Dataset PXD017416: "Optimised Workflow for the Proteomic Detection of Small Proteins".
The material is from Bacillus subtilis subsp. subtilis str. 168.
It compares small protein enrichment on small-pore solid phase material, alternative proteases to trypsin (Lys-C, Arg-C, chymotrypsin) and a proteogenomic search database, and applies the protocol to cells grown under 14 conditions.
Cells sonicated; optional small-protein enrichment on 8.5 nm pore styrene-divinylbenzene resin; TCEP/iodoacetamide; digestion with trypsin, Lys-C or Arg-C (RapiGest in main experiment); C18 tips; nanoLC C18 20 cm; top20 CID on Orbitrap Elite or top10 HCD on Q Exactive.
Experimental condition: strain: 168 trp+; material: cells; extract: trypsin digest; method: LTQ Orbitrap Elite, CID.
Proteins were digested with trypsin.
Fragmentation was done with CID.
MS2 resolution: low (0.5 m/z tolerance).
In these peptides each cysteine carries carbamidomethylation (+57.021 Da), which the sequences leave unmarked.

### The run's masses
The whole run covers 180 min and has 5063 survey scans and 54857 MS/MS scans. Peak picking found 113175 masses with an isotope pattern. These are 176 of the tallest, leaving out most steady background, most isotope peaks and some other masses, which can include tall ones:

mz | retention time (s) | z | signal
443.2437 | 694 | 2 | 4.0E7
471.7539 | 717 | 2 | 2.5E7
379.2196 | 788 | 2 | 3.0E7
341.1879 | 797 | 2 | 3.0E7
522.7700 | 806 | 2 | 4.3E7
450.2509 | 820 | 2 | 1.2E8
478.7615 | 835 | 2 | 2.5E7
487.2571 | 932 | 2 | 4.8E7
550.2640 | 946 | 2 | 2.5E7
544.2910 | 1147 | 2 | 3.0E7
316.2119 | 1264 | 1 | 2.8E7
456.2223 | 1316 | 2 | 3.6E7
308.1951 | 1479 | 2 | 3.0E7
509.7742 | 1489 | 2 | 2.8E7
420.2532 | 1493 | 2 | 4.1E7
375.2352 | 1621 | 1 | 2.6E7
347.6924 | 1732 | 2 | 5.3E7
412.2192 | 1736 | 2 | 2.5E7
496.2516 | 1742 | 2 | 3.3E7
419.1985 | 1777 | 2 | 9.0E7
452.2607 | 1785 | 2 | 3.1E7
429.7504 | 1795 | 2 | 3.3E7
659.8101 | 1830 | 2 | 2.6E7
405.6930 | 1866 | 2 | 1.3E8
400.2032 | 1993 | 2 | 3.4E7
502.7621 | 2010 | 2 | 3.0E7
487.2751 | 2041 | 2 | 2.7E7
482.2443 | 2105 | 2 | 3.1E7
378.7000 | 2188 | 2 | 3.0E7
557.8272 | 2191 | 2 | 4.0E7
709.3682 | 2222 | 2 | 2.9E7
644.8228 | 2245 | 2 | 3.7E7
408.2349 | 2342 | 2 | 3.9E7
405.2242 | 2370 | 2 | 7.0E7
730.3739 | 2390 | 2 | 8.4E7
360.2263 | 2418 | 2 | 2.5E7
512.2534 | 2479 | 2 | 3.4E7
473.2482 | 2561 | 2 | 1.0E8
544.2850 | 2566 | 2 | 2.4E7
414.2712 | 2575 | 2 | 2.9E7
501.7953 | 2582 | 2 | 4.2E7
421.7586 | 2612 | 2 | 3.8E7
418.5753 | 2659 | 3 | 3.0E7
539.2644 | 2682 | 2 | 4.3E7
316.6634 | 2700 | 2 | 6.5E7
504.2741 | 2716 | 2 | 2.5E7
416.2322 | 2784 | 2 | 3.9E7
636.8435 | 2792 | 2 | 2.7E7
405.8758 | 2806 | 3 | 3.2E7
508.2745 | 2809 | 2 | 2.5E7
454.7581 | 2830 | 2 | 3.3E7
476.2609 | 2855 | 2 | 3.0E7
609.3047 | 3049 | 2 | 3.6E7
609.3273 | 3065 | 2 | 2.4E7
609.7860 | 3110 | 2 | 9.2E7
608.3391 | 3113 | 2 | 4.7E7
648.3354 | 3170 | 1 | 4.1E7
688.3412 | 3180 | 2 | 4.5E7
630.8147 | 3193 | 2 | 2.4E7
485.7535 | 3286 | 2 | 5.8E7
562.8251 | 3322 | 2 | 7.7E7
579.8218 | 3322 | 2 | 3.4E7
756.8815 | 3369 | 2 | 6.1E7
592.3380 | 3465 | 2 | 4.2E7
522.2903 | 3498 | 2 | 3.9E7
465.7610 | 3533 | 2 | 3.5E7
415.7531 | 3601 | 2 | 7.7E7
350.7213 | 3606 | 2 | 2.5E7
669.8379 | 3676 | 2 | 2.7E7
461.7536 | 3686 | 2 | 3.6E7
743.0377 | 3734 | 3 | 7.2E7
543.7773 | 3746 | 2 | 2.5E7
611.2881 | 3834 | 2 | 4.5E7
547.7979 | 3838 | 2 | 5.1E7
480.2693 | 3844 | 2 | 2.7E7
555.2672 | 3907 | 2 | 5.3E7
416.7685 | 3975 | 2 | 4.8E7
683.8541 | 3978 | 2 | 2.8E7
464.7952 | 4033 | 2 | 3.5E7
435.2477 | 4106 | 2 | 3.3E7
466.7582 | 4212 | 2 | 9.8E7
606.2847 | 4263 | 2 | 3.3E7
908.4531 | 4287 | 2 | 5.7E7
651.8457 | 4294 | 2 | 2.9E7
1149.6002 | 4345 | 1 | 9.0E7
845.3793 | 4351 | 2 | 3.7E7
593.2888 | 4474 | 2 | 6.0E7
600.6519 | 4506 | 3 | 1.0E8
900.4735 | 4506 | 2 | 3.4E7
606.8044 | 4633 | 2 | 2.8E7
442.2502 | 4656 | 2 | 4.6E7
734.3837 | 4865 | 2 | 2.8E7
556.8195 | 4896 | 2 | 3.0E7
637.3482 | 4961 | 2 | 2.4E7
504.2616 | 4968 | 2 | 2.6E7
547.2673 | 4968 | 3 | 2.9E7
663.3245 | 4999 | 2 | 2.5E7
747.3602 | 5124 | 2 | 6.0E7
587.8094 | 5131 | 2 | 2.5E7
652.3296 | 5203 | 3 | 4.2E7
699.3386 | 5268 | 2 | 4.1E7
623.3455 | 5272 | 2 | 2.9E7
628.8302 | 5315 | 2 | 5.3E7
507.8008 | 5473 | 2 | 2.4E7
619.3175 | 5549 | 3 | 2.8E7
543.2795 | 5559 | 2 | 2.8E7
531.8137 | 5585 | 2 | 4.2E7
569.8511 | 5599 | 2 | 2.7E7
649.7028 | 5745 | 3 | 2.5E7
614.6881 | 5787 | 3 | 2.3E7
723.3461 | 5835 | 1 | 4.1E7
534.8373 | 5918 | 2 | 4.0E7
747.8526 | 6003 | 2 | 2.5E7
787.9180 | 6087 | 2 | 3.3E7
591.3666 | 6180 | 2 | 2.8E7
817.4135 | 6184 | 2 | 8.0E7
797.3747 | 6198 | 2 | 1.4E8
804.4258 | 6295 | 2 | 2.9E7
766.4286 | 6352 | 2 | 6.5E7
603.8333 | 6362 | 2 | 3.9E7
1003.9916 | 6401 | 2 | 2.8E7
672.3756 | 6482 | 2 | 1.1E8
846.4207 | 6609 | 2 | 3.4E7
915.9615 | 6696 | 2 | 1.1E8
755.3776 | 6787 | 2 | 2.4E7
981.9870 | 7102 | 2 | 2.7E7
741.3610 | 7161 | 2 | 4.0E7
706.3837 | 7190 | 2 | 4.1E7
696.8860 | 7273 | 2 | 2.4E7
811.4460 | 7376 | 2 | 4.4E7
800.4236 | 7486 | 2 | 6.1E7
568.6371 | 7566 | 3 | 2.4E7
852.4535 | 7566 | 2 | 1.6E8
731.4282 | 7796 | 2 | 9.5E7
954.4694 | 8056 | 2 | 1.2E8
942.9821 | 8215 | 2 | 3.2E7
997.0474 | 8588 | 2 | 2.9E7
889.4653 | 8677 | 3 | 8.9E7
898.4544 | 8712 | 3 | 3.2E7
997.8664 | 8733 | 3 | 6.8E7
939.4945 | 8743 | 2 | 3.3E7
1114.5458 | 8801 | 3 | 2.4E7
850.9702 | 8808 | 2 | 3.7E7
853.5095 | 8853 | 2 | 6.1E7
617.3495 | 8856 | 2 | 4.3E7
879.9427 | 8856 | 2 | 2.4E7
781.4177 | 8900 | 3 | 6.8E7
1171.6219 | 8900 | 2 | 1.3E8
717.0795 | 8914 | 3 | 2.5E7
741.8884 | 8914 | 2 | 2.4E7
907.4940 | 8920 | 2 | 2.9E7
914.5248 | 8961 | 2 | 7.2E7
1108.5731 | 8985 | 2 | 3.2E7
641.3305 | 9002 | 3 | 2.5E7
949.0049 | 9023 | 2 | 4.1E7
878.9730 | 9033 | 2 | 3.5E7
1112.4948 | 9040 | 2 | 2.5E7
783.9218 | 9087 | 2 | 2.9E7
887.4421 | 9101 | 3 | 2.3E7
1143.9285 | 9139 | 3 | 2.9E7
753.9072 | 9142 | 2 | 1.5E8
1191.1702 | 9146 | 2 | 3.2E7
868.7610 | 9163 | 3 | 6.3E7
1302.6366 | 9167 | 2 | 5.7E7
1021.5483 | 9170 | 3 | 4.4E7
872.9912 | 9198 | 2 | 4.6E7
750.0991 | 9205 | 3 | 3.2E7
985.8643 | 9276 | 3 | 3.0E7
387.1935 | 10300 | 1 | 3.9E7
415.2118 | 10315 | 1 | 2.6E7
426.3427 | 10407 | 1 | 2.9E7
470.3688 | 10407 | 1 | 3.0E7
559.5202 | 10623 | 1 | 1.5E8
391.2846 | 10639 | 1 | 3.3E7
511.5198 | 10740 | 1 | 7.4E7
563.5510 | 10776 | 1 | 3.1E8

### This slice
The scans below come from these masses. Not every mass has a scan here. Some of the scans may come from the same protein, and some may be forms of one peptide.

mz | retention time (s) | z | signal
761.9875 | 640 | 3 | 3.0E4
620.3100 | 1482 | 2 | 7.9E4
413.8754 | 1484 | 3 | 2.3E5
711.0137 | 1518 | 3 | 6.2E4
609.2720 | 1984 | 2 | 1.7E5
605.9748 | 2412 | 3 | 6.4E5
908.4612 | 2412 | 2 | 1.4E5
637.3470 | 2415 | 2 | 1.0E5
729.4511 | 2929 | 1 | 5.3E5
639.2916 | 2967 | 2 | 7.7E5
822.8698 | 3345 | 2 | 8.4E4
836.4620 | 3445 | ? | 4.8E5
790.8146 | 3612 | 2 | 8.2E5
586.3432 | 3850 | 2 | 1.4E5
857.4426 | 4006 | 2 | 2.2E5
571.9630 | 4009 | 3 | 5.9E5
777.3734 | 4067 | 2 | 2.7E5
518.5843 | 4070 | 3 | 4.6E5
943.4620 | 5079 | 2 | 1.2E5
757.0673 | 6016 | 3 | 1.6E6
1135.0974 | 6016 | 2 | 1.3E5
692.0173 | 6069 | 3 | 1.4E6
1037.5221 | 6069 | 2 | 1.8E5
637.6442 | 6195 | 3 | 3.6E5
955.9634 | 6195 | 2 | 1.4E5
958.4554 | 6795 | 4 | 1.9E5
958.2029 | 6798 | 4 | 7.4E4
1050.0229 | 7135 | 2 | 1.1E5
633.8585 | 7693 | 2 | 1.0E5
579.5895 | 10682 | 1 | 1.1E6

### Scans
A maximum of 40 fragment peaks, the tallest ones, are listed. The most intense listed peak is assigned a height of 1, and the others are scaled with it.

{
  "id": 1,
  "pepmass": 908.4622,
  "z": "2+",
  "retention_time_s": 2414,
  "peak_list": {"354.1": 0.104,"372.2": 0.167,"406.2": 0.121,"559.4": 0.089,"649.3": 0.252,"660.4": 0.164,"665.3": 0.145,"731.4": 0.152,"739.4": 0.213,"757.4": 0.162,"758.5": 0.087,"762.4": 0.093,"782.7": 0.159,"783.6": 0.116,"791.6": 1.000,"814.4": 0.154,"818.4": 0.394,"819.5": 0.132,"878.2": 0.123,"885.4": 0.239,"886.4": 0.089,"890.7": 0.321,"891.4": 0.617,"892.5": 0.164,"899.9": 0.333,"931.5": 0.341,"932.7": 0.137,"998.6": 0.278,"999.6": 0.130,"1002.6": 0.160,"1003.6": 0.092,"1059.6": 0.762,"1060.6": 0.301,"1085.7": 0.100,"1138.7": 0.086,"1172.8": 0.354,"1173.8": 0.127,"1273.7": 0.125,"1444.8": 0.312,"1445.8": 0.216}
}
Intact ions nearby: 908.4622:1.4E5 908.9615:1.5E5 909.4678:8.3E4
Call: AYHGNTLGALSATGQAQR (prob. 99%)
Matched peaks: 354.1 -> b3-H2O; 372.2 -> b3; 559.4 -> y5; 660.4 -> y6; 731.4 -> y7; 739.4 -> b7-H2O; 757.4 -> b7; 758.5 -> b7 13C; 791.6 -> y16++; 814.4 -> b8; 818.4 -> y8; 819.5 -> y8 13C; 885.4 -> b9; 886.4 -> b9 13C; 899.9 -> precursor-H2O++; 931.5 -> y9; 932.7 -> y9 13C; 998.6 -> b10; 999.6 -> b10 13C; 1002.6 -> y10; 1003.6 -> y10 13C; 1059.6 -> y11; 1060.6 -> y11 13C; 1085.7 -> b11; 1138.7 -> b12-H2O; 1172.8 -> y12; 1173.8 -> y12 13C; 1273.7 -> y13; 1444.8 -> y15; 1445.8 -> y15 13C

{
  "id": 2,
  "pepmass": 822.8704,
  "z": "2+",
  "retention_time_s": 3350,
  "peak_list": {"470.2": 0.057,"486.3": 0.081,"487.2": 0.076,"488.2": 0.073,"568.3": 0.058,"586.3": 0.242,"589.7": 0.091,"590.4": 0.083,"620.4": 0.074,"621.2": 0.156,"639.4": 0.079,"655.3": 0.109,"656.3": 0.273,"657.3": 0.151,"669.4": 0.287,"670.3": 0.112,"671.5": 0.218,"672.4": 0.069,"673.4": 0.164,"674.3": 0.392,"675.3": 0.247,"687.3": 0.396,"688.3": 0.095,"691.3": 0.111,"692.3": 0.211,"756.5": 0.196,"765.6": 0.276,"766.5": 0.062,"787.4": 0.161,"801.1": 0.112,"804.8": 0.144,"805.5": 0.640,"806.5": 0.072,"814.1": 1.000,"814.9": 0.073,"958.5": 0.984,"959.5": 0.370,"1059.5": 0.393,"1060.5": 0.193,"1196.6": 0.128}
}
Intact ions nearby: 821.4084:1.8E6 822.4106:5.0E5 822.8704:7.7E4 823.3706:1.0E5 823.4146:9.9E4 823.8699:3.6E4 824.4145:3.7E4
Call: N[Deamidated]GIYHTPGSTYYDR (prob. 80%)
Matched peaks: 568.3 -> b5-H2O; 586.3 -> b5; 669.4 -> b6-H2O; 671.5 -> y11-H2O++; 687.3 -> b6; 688.3 -> b6 13C; 765.6 -> y13++; 787.4 -> y6-NH3; 814.1 -> precursor-H2O++; 958.5 -> y8; 959.5 -> y8 13C; 1059.5 -> y9; 1060.5 -> y9 13C; 1196.6 -> y10

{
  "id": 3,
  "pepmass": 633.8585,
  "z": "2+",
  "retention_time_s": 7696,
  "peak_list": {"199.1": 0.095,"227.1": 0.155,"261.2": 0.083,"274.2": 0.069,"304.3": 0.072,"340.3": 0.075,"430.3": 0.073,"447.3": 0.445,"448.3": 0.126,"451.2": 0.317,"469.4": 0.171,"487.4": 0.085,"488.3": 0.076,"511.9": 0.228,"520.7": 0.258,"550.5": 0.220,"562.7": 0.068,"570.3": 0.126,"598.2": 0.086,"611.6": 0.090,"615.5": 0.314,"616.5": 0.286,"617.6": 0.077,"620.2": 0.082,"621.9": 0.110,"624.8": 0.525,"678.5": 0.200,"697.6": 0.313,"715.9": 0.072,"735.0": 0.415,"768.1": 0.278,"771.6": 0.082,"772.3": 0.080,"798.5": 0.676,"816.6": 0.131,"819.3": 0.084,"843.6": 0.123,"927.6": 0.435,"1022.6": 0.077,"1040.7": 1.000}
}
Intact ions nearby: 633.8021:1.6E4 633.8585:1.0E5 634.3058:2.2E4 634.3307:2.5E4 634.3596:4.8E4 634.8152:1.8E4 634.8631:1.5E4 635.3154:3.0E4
Call: LLLETFVFER (prob. 99%)
Matched peaks: 199.1 -> a2; 227.1 -> b2; 304.3 -> y2; 340.3 -> b3; 451.2 -> y3; 469.4 -> b4; 511.9 -> y8-H2O++; 520.7 -> y8++; 550.5 -> y4; 570.3 -> b5; 624.8 -> precursor-H2O++; 697.6 -> y5; 798.5 -> y6; 816.6 -> b7; 927.6 -> y7; 1022.6 -> y8-H2O; 1040.7 -> y8

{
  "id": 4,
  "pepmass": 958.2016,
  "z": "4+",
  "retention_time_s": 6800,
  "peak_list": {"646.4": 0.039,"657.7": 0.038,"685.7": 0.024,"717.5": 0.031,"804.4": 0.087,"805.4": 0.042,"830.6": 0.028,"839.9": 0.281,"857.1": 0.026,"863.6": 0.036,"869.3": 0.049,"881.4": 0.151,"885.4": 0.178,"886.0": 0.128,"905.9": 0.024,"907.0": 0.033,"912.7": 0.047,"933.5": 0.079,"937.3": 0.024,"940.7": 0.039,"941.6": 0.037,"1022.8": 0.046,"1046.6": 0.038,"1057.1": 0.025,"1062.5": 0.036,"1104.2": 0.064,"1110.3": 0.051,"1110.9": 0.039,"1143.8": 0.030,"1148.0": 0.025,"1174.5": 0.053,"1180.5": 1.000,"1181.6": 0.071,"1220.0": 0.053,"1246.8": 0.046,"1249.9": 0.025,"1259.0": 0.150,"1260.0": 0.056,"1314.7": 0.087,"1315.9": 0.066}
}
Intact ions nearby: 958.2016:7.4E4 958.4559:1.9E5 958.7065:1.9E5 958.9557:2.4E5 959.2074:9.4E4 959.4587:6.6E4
Call: YEPLSQGFLHAAPPDIYRNPDDADTLESANEIDR (prob. 90%)
Matched peaks: 646.4 -> y5; 717.5 -> y6; 804.4 -> y7; 805.4 -> y7 13C; 933.5 -> y8; 1046.6 -> y9; 1259.0 -> y22++; 1314.7 -> b12

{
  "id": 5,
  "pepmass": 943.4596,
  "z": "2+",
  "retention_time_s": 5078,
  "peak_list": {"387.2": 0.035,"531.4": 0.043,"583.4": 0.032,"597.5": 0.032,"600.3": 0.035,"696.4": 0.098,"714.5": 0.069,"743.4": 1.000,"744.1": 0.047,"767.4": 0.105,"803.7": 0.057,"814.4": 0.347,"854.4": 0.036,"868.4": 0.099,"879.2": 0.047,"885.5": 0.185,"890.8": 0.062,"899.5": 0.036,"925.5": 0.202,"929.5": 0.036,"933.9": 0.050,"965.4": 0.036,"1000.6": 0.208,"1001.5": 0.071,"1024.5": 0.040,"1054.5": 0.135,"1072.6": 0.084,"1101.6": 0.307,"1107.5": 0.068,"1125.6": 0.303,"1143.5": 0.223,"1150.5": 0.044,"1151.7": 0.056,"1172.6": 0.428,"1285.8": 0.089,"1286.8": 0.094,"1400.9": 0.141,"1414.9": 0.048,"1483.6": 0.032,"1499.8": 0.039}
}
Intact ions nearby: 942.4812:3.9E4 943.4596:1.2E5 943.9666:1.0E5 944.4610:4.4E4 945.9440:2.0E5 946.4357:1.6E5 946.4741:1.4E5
Call: TIGDVDIATDAAPDQVER (prob. 99%)
Matched peaks: 387.2 -> b4; 531.4 -> y4; 583.4 -> b6-H2O; 696.4 -> b7-H2O; 714.5 -> b7; 743.4 -> y6; 767.4 -> b8-H2O; 814.4 -> y7; 868.4 -> y8-NH3 or b9-H2O; 885.5 -> y8; 1000.6 -> y9; 1001.5 -> b10; 1054.5 -> b11-H2O; 1072.6 -> b11; 1101.6 -> y10; 1125.6 -> b12-H2O; 1143.5 -> b12; 1172.6 -> y11; 1285.8 -> y12; 1400.9 -> y13; 1499.8 -> y14

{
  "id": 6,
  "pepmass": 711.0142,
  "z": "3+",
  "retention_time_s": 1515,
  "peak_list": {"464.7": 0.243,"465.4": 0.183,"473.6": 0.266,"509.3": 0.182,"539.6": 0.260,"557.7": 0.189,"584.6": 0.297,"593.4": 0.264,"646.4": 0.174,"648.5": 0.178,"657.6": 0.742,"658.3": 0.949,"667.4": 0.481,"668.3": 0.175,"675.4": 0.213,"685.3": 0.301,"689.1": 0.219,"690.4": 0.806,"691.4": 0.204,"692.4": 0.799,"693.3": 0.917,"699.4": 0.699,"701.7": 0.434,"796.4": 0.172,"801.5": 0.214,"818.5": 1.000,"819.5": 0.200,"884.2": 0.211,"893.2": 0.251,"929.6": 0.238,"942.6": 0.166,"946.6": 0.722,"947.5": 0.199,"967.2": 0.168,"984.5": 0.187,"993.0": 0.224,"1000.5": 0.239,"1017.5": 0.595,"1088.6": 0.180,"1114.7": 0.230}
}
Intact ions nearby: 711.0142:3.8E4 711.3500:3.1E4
Call: EKEQAVQETAAQQNDNSIK (prob. 99%)
Matched peaks: 509.3 -> y9++; 557.7 -> b10++; 593.4 -> b11++; 648.5 -> b12-H2O++; 657.6 -> b12++; 685.3 -> b6; 690.4 -> y6; 691.4 -> y6 13C; 801.5 -> y7-NH3; 818.5 -> y7; 819.5 -> y7 13C; 884.2 -> b16-H2O++; 893.2 -> b16++; 942.6 -> b8; 946.6 -> y8; 947.5 -> y8 13C; 993.0 -> b18++; 1000.5 -> y9-NH3; 1017.5 -> y9; 1088.6 -> y10; 1114.7 -> b10

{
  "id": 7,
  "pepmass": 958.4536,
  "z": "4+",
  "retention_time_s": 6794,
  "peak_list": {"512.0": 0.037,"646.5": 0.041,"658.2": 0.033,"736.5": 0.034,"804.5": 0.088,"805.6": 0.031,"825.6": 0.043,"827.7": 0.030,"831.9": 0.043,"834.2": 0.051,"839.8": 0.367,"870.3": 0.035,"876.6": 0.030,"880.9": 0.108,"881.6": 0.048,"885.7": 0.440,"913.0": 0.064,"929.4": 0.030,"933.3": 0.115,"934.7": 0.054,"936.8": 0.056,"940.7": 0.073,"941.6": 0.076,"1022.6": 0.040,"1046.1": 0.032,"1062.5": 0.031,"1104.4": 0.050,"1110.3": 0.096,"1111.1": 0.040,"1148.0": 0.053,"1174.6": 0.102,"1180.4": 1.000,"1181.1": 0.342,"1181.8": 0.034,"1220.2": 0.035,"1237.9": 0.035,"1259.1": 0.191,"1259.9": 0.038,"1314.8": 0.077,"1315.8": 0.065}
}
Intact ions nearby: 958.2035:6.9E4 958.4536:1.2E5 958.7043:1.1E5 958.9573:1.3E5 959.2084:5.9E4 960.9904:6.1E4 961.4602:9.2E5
Call: YEPLSQGFLHAAPPDIYRNPDDADTLESANEIDR as its M+1 isotope (prob. 35%) / YEPLSQGFLHAAPPDIYRN[Deamidated]PDDADTLESANEIDR (prob. 35%)
Matched peaks, taking the likeliest candidate: 646.5 -> y5; 804.5 -> y7; 805.6 -> y7 13C; 839.8 -> y22+++; 880.9 -> y24-H2O+++; 941.6 -> b17-H2O++; 1110.3 -> y30+++; 1181.1 -> b32+++; 1259.1 -> y22++; 1314.8 -> b12

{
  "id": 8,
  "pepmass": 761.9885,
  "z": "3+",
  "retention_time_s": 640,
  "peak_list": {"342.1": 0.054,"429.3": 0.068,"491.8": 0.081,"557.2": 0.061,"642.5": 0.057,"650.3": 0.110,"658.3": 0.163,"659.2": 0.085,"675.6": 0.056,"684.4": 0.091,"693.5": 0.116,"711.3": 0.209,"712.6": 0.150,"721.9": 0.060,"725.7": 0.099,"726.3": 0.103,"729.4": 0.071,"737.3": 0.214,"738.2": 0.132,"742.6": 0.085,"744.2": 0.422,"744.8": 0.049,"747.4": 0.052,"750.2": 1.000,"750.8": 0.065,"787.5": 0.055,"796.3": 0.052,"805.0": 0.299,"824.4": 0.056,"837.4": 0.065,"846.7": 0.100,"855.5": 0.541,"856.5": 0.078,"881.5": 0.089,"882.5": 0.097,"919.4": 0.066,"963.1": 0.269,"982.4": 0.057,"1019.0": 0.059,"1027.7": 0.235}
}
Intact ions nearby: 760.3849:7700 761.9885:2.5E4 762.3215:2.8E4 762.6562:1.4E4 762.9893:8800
Call: ETESQTASSHEDTGSSSNNTSK (prob. 99%)
Matched peaks: 342.1 -> b3-H2O; 429.3 -> b4-H2O; 491.8 -> y10++; 557.2 -> b5-H2O; 650.3 -> y6; 658.3 -> b6-H2O; 659.2 -> b6-H2O 13C; 693.5 -> b13-H2O++; 721.9 -> b14-H2O++; 725.7 -> y14++; 729.4 -> b7-H2O; 737.3 -> y7; 738.2 -> y7 13C; 747.4 -> b7; 805.0 -> y16++; 824.4 -> y8; 855.5 -> y17++; 881.5 -> y9; 919.4 -> y18++; 963.1 -> y19++; 982.4 -> y10; 1027.7 -> y20++

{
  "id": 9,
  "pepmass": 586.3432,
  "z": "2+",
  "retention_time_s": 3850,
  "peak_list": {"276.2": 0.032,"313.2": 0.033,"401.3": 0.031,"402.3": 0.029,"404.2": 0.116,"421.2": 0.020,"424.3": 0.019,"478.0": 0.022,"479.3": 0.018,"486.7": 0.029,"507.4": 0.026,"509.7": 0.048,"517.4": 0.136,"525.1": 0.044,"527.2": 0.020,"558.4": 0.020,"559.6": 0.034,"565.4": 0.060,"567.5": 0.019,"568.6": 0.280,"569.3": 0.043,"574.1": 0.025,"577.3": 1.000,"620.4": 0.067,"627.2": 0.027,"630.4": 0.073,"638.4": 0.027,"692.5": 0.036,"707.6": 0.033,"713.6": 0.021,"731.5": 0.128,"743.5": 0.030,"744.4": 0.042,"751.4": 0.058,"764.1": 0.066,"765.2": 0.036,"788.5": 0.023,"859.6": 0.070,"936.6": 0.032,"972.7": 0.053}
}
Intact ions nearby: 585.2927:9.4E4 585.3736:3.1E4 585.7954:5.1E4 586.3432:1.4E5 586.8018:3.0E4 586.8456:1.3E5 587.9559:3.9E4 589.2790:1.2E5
Call: QALQTLIQTR (prob. 99%)
Matched peaks: 276.2 -> y2; 313.2 -> b3; 404.2 -> y3; 424.3 -> b4-NH3; 517.4 -> y4; 577.3 -> precursor-H2O++; 630.4 -> y5; 638.4 -> b6-NH3; 731.5 -> y6; 859.6 -> y7; 972.7 -> y8

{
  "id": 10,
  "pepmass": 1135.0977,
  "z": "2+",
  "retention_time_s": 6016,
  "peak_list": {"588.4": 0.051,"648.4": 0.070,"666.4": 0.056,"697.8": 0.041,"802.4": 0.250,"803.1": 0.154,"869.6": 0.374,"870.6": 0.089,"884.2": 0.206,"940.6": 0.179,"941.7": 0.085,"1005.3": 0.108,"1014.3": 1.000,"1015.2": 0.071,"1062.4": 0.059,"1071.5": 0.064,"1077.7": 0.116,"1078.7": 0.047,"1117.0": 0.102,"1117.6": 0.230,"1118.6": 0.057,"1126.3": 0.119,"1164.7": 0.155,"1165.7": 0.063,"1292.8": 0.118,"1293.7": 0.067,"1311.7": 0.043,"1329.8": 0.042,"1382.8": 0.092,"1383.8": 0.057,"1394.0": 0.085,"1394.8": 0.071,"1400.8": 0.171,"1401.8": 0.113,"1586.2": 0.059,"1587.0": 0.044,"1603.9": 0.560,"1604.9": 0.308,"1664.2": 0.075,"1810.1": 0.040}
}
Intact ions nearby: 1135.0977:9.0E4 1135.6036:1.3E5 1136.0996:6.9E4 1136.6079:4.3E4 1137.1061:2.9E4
Call: ELPYYPLTQSHAPAIQLAEK (prob. 99%)
Matched peaks: 588.4 -> y5; 648.4 -> b5-H2O; 666.4 -> b5; 802.4 -> y15++; 869.6 -> y8; 870.6 -> y8 13C; 884.2 -> y16++; 940.6 -> y9; 941.7 -> y9 13C; 1005.3 -> y18-H2O++; 1014.3 -> y18++; 1077.7 -> y10; 1078.7 -> y10 13C; 1126.3 -> precursor-H2O++; 1164.7 -> y11; 1165.7 -> y11 13C; 1292.8 -> y12; 1293.7 -> y12 13C; 1311.7 -> b11-H2O; 1329.8 -> b11; 1382.8 -> b12-H2O; 1394.0 -> y13; 1400.8 -> b12; 1401.8 -> b12 13C; 1587.0 -> y15-NH3; 1603.9 -> y15; 1604.9 -> y15 13C; 1810.1 -> b16

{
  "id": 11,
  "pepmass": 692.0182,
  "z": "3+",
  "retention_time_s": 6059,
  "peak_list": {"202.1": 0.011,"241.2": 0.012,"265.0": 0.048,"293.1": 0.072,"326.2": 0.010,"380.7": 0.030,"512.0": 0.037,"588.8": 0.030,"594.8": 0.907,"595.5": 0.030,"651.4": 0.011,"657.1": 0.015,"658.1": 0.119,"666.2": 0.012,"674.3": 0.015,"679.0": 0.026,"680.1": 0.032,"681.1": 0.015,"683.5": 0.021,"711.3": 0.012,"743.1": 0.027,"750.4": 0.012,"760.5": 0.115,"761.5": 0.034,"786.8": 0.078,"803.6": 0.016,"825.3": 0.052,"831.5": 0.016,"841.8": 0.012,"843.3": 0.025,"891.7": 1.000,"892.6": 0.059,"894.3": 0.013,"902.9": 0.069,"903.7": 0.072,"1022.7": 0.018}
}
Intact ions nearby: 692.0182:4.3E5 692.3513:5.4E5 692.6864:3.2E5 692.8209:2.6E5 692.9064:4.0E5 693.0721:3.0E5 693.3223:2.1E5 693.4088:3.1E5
Call: YEPLSQGFLHAAPPDIYR (prob. 90%)
Matched peaks: 293.1 -> b2; 380.7 -> y6++; 594.8 -> y16+++; 658.1 -> b12++; 679.0 -> y12++; 743.1 -> y13++; 760.5 -> y6; 761.5 -> y6 13C; 786.8 -> y14++; 843.3 -> y15++; 891.7 -> y16++

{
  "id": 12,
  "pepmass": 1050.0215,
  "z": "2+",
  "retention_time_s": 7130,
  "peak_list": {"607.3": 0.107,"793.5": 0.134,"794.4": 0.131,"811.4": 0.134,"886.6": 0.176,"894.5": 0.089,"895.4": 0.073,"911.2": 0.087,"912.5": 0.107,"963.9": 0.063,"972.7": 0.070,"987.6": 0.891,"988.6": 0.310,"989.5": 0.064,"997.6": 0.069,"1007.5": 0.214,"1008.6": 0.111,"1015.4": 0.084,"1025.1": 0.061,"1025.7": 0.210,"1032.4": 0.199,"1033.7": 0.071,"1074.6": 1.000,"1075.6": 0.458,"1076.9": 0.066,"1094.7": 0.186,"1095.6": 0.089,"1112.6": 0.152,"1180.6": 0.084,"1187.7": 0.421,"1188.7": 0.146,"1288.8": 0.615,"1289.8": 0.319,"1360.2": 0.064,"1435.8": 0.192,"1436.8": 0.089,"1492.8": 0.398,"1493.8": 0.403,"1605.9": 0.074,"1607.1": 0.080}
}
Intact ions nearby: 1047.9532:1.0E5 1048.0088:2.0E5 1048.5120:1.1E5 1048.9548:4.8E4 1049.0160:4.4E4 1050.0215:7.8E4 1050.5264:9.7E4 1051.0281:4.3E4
Call: FMSQLGFTLSPETEEAIAK (prob. 90%)
Matched peaks: 607.3 -> b5; 793.5 -> b7-H2O; 811.4 -> b7; 894.5 -> b8-H2O; 911.2 -> y17++; 912.5 -> b8; 987.6 -> y9; 988.6 -> y9 13C; 997.6 -> a9; 1007.5 -> b9-H2O; 1025.7 -> b9; 1074.6 -> y10; 1075.6 -> y10 13C; 1094.7 -> b10-H2O; 1095.6 -> b10-H2O 13C; 1112.6 -> b10; 1187.7 -> y11; 1188.7 -> y11 13C; 1288.8 -> y12; 1289.8 -> y12 13C; 1435.8 -> y13; 1436.8 -> y13 13C; 1492.8 -> y14; 1493.8 -> y14 13C; 1605.9 -> y15; 1607.1 -> y15 13C

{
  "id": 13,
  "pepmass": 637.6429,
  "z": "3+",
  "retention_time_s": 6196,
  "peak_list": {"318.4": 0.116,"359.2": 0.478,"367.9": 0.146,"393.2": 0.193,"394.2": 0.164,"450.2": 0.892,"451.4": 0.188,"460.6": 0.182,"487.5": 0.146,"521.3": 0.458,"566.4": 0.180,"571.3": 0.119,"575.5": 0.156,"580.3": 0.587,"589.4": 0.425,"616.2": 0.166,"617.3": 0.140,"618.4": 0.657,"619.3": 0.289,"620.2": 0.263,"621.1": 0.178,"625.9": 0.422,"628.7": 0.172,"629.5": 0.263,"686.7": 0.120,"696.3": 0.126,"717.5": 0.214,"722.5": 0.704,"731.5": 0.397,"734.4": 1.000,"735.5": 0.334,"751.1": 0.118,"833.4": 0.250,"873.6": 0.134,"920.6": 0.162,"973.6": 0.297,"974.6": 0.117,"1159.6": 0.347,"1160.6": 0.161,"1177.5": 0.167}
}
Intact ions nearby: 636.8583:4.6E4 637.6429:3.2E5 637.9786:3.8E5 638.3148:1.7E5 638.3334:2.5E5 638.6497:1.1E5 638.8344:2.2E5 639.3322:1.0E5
Call: EWKPYTDAWVNAGAFR (prob. 90%)
Matched peaks: 318.4 -> y6++; 367.9 -> y7++; 393.2 -> y3; 450.2 -> y4; 451.4 -> y4 13C; 460.6 -> y8++ or b7++; 521.3 -> y5; 580.3 -> b9-H2O++; 589.4 -> b9++; 696.3 -> b11++; 717.5 -> y7-NH3; 722.5 -> b12-H2O++; 731.5 -> b12++; 734.4 -> y7; 735.5 -> y7 13C; 751.1 -> b13-H2O++; 920.6 -> y8; 1177.5 -> b9

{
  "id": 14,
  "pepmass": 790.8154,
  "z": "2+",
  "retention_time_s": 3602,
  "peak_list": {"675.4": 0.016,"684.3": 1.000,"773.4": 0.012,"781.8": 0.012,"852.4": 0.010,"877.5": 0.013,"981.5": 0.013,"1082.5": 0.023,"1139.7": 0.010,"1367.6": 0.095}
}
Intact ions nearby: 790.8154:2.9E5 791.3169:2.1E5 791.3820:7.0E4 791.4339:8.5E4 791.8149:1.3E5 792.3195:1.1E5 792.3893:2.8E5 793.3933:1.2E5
Call: unassigned

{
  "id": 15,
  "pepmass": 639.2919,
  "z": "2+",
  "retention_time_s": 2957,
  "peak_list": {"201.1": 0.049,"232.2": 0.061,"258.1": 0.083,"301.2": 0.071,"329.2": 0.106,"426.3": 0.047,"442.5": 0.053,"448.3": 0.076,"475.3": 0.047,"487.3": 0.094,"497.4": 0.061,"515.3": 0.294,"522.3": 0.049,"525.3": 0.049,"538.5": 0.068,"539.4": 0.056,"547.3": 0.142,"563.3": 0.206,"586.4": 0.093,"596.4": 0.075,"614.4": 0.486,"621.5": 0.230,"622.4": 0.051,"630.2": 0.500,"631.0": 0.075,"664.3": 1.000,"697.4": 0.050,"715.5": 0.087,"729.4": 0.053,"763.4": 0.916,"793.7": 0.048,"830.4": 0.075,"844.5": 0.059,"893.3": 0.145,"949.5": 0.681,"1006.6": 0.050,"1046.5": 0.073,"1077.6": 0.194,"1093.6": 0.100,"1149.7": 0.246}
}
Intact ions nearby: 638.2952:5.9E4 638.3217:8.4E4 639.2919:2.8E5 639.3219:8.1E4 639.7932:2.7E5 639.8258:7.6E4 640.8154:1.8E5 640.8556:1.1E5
Call: AEGAWVTDTDGR (prob. 99%)
Matched peaks: 201.1 -> b2; 232.2 -> y2; 258.1 -> b3; 301.2 -> a4; 329.2 -> b4; 448.3 -> y4; 475.3 -> y8++; 487.3 -> a5; 497.4 -> b5-H2O; 515.3 -> b5; 563.3 -> y5; 586.4 -> a6; 596.4 -> b6-H2O; 614.4 -> b6; 630.2 -> precursor-H2O++; 664.3 -> y6; 697.4 -> b7-H2O; 715.5 -> b7; 763.4 -> y7; 830.4 -> b8; 949.5 -> y8; 1046.5 -> b10; 1077.6 -> y10

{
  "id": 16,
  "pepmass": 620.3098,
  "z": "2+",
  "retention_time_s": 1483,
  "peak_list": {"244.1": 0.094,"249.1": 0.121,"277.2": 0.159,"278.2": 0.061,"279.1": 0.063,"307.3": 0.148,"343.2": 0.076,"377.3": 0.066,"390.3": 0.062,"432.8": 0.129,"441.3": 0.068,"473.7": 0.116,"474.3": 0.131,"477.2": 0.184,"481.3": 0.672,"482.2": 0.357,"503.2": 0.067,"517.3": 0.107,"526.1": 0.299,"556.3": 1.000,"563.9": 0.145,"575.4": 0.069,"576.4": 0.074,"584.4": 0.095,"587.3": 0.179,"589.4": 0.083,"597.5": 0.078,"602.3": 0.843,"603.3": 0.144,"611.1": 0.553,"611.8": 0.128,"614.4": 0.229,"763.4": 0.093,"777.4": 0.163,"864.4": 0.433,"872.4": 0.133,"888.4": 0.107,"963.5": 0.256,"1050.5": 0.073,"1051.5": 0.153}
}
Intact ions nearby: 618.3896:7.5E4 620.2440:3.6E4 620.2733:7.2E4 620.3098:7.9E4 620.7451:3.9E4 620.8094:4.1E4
Call: LYVSYHSTNR (prob. 99%)
Matched peaks: 249.1 -> a2; 277.2 -> b2; 390.3 -> y3; 432.8 -> y7++; 477.2 -> y4; 563.9 -> y9++; 611.1 -> precursor-H2O++; 614.4 -> y5; 763.4 -> b6; 777.4 -> y6; 864.4 -> y7; 963.5 -> y8

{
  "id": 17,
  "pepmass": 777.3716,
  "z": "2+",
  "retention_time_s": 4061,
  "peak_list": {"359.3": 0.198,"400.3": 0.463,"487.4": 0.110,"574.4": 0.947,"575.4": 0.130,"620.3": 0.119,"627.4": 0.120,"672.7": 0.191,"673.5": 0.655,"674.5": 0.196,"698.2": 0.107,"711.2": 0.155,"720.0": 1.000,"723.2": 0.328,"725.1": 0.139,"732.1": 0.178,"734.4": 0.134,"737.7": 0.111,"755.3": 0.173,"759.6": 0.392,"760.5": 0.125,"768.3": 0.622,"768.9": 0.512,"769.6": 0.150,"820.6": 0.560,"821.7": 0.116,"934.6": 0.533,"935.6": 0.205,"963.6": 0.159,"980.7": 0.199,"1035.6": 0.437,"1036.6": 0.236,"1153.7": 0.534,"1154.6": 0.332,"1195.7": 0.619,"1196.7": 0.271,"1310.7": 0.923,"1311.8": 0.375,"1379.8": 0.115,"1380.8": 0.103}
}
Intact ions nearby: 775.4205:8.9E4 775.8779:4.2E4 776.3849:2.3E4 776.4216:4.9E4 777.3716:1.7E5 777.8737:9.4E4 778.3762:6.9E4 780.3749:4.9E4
Call: DKDCTNFVSQALR (prob. 99%)
Matched peaks: 359.3 -> b3 or y3; 487.4 -> y4; 574.4 -> y5; 575.4 -> y5 13C; 620.3 -> b5; 673.5 -> y6; 674.5 -> y6 13C; 720.0 -> y12++; 734.4 -> b6; 768.3 -> precursor-H2O++; 820.6 -> y7; 821.7 -> y7 13C; 934.6 -> y8; 935.6 -> y8 13C; 1035.6 -> y9; 1036.6 -> y9 13C; 1195.7 -> y10; 1196.7 -> y10 13C; 1310.7 -> y11; 1311.8 -> y11 13C; 1379.8 -> b12; 1380.8 -> b12 13C

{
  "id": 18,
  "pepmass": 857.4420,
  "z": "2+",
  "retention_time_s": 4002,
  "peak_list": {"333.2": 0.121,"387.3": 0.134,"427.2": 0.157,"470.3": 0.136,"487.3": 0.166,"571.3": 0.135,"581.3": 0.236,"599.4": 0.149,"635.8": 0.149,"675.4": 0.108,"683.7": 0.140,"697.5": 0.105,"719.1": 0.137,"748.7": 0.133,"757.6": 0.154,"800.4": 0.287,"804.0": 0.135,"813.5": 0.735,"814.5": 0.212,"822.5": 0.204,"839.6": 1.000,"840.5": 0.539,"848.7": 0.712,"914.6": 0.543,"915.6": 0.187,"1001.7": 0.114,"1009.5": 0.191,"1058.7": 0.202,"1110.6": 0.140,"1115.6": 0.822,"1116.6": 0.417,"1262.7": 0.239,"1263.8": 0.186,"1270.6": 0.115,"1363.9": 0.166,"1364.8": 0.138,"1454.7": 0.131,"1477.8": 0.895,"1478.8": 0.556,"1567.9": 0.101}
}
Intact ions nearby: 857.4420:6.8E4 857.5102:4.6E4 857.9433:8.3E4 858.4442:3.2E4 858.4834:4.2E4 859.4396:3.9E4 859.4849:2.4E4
Call: HVNTFGGSPAACALALK (prob. 99%)
Matched peaks: 333.2 -> b3-H2O; 571.3 -> a5; 581.3 -> b5-H2O; 599.4 -> b5; 635.8 -> b13++; 675.4 -> y6; 800.4 -> b8; 848.7 -> precursor-H2O++; 914.6 -> y9; 915.6 -> y9 13C; 1001.7 -> y10; 1058.7 -> y11; 1115.6 -> y12; 1116.6 -> y12 13C; 1262.7 -> y13; 1263.8 -> y13 13C; 1270.6 -> b13; 1363.9 -> y14; 1364.8 -> y14 13C; 1454.7 -> b15; 1477.8 -> y15; 1478.8 -> y15 13C; 1567.9 -> b16

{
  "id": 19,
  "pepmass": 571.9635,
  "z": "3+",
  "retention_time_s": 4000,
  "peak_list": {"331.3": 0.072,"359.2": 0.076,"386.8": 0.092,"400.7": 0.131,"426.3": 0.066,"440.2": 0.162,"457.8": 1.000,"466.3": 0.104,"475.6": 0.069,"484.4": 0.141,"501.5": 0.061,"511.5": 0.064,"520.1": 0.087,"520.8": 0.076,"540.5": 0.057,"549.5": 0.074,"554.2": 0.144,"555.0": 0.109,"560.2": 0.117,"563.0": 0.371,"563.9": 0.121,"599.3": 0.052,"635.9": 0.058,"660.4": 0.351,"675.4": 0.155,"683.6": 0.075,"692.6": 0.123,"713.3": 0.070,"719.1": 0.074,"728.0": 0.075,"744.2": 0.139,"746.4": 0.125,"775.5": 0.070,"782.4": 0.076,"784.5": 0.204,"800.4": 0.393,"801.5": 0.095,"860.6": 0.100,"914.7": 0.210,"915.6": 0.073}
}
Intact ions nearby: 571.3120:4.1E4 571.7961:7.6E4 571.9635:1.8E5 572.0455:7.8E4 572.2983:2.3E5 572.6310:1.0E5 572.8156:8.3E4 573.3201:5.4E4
The same neutral mass as scan 18, at another charge and at about the same time. Recurring here: scan 18's b5, b8, b13++, y6 and y9.
Call: HVNTFGGSPAACALALK (prob. 99%)
Matched peaks: 331.3 -> y3; 400.7 -> b8++; 426.3 -> y4-H2O; 440.2 -> b9-H2O++; 457.8 -> y9++; 501.5 -> y10++; 520.1 -> b11++; 549.5 -> y12-H2O++; 599.3 -> b5; 635.9 -> b13++; 675.4 -> y6; 692.6 -> b14++; 713.3 -> b7; 728.0 -> b15++; 746.4 -> y7; 775.5 -> b16-H2O++; 782.4 -> b8-H2O; 784.5 -> b16++; 800.4 -> b8; 801.5 -> b8 13C; 914.7 -> y9; 915.6 -> y9 13C

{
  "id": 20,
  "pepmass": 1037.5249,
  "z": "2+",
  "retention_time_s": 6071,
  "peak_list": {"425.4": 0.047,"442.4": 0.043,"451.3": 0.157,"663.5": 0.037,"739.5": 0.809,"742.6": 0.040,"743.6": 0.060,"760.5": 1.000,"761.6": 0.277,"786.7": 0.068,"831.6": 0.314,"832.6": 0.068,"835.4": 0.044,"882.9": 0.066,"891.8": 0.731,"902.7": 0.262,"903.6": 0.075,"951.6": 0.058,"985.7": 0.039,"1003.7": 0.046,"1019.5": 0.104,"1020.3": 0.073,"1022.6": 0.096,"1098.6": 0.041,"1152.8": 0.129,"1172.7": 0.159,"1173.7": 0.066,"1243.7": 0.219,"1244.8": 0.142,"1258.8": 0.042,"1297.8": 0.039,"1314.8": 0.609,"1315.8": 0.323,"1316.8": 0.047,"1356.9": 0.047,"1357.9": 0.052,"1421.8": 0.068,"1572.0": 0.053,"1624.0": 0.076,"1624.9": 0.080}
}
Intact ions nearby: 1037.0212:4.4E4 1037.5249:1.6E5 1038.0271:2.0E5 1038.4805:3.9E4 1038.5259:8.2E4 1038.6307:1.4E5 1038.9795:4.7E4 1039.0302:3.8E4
Same neutral mass as scan 11, in a different charge state and at about the same time. Recurring here: that scan's y6, y14++ and y16++.
Call: YEPLSQGFLHAAPPDIYR (prob. 99%)
Matched peaks: 451.3 -> y3; 663.5 -> y5; 742.6 -> y6-H2O; 760.5 -> y6; 761.6 -> y6 13C; 786.7 -> y14++; 831.6 -> y7; 832.6 -> y7 13C; 891.8 -> y16++; 902.7 -> y8; 903.6 -> y8 13C; 1022.6 -> y9-NH3; 1152.8 -> y10; 1172.7 -> b10; 1173.7 -> b10 13C; 1243.7 -> b11; 1244.8 -> b11 13C; 1297.8 -> b12-NH3; 1314.8 -> b12; 1315.8 -> b12 13C; 1356.9 -> y12; 1572.0 -> y14; 1624.0 -> b15; 1624.9 -> b15 13C

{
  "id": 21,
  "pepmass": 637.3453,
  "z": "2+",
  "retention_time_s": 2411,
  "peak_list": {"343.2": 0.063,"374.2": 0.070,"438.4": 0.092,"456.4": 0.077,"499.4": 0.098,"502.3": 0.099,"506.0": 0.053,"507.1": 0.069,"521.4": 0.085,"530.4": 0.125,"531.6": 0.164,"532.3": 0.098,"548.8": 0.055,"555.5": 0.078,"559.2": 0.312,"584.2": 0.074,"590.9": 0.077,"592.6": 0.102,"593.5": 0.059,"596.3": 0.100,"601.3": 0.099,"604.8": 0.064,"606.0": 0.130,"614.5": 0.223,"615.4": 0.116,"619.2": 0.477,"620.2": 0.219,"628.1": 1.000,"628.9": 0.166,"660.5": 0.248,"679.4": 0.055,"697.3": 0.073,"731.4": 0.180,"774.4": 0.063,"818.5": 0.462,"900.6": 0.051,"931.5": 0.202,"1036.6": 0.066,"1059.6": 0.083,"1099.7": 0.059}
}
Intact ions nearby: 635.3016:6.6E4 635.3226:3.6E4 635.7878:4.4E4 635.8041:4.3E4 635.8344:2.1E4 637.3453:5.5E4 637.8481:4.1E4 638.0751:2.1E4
Relative to scan 1, this peptide measures about 542.23 Da lighter. The peaks in common include scan 1's y5, y6, y7, y8, y9 and y11. Moved by the same mass: scan 1's b9 to 343.2 (b4 here), b10 to 456.4 (b5 here).
Call: TLGALSATGQAQR (prob. 99%)
Matched peaks: 343.2 -> b4; 374.2 -> y3; 438.4 -> b5-H2O; 456.4 -> b5; 502.3 -> y4; 521.4 -> y11-H2O++; 530.4 -> y11++; 559.2 -> y5; 596.3 -> b7-H2O; 614.5 -> b7; 615.4 -> b7 13C; 628.1 -> precursor-H2O++; 660.5 -> y6; 731.4 -> y7; 818.5 -> y8; 900.6 -> b10; 931.5 -> y9; 1059.6 -> y11; 1099.7 -> b12

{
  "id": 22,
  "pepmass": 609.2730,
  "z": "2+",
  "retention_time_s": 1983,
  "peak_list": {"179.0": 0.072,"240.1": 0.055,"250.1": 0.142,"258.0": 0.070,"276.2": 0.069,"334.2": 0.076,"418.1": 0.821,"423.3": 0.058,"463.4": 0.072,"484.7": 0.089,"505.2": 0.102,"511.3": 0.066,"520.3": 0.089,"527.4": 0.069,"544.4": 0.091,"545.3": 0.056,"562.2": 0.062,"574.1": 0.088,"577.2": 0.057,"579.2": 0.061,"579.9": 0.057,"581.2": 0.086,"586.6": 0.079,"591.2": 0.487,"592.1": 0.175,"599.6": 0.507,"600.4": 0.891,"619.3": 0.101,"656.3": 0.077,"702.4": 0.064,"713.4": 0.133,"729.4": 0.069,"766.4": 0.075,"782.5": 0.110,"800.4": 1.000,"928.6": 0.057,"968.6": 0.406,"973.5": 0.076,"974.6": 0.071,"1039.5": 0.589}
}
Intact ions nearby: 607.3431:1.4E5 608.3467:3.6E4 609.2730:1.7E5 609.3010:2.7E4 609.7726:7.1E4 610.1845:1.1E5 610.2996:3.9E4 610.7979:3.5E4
Relative to scan 19, this peptide measures about 496.34 Da lighter. Recurring here: that scan's b7, b8 and b11++. Shifted by that mass: that scan's y6 to 179.0 (y1 here), y7 to 250.1 (y2 here), y9 to 418.1 (y4 here).
Call: HVNTFGGSPAAC (prob. 99%)
Matched peaks: 179.0 -> y1; 250.1 -> y2; 334.2 -> b3-NH3; 418.1 -> y4; 484.7 -> b10++; 505.2 -> y5; 520.3 -> b11++; 562.2 -> y6; 581.2 -> b5-H2O; 600.4 -> precursor-H2O++; 619.3 -> y7; 656.3 -> b6; 713.4 -> b7; 766.4 -> y8; 800.4 -> b8; 968.6 -> b10; 1039.5 -> b11

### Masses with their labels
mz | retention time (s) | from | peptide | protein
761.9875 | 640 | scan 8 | ETESQTASSHEDTGSSSNNTSK | yttA
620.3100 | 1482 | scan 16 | LYVSYHSTNR | yjcM
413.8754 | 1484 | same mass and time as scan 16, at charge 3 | LYVSYHSTNR | yjcM
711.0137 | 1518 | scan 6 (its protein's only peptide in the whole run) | EKEQAVQETAAQQNDNSIK | gmuC (rests on one peptide)
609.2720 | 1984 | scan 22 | HVNTFGGSPAAC | yhxA
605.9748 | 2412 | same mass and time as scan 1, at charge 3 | AYHGNTLGALSATGQAQR | yhxA
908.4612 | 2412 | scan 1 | AYHGNTLGALSATGQAQR | yhxA
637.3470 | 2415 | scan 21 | TLGALSATGQAQR | yhxA
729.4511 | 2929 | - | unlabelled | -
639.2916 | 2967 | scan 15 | AEGAWVTDTDGR | yhxA
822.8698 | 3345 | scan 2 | N[Deamidated]GIYHTPGSTYYDR (uncertain) | yttA, if the peptide is right
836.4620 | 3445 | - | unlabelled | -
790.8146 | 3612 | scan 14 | unlabelled | -
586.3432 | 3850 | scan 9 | QALQTLIQTR | cca
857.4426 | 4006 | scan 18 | HVNTFGGSPAACALALK | yhxA
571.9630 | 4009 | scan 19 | HVNTFGGSPAACALALK | yhxA
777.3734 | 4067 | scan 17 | DKDCTNFVSQALR | yjcM
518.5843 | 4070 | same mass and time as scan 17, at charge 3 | DKDCTNFVSQALR | yjcM
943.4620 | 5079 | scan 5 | TIGDVDIATDAAPDQVER | cca
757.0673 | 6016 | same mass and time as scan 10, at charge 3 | ELPYYPLTQSHAPAIQLAEK | yhxA
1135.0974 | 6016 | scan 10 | ELPYYPLTQSHAPAIQLAEK | yhxA
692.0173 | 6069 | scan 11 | YEPLSQGFLHAAPPDIYR | yhxA
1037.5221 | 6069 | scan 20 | YEPLSQGFLHAAPPDIYR | yhxA
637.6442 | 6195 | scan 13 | EWKPYTDAWVNAGAFR | yjcM
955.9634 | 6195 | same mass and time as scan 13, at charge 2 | EWKPYTDAWVNAGAFR | yjcM
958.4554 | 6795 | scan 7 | YEPLSQGFLHAAPPDIYRNPDDADTLESANEIDR as its M+1 isotope (only a guess) | yhxA, if the peptide is right
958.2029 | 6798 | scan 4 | YEPLSQGFLHAAPPDIYRNPDDADTLESANEIDR | yhxA
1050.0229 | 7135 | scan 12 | FMSQLGFTLSPETEEAIAK | cca
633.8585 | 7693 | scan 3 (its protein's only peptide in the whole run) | LLLETFVFER | gntR (rests on one peptide)
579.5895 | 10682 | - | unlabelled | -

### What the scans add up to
- Scans 1, 4, 10, 11, 15, 18, 19, 20, 21 and 22: 8 peptides of Uncharacterized aminotransferase YhxA (yhxA, P33189). These scans cover residues 41-52, 83-102, 151-168, 172-205 and 316-332 of its 450 residues. Scan 7 may belong here too.
- Scans 5, 9 and 12: 3 peptides of CCA-adding enzyme (cca, P42977). These scans cover residues 37-54, 164-182 and 210-219 of its 397 residues.
- Scans 13, 16 and 17: 3 peptides of Uncharacterized protein YjcM (yjcM, O31635). These scans cover residues 283-295, 304-319 and 377-386 of its 409 residues.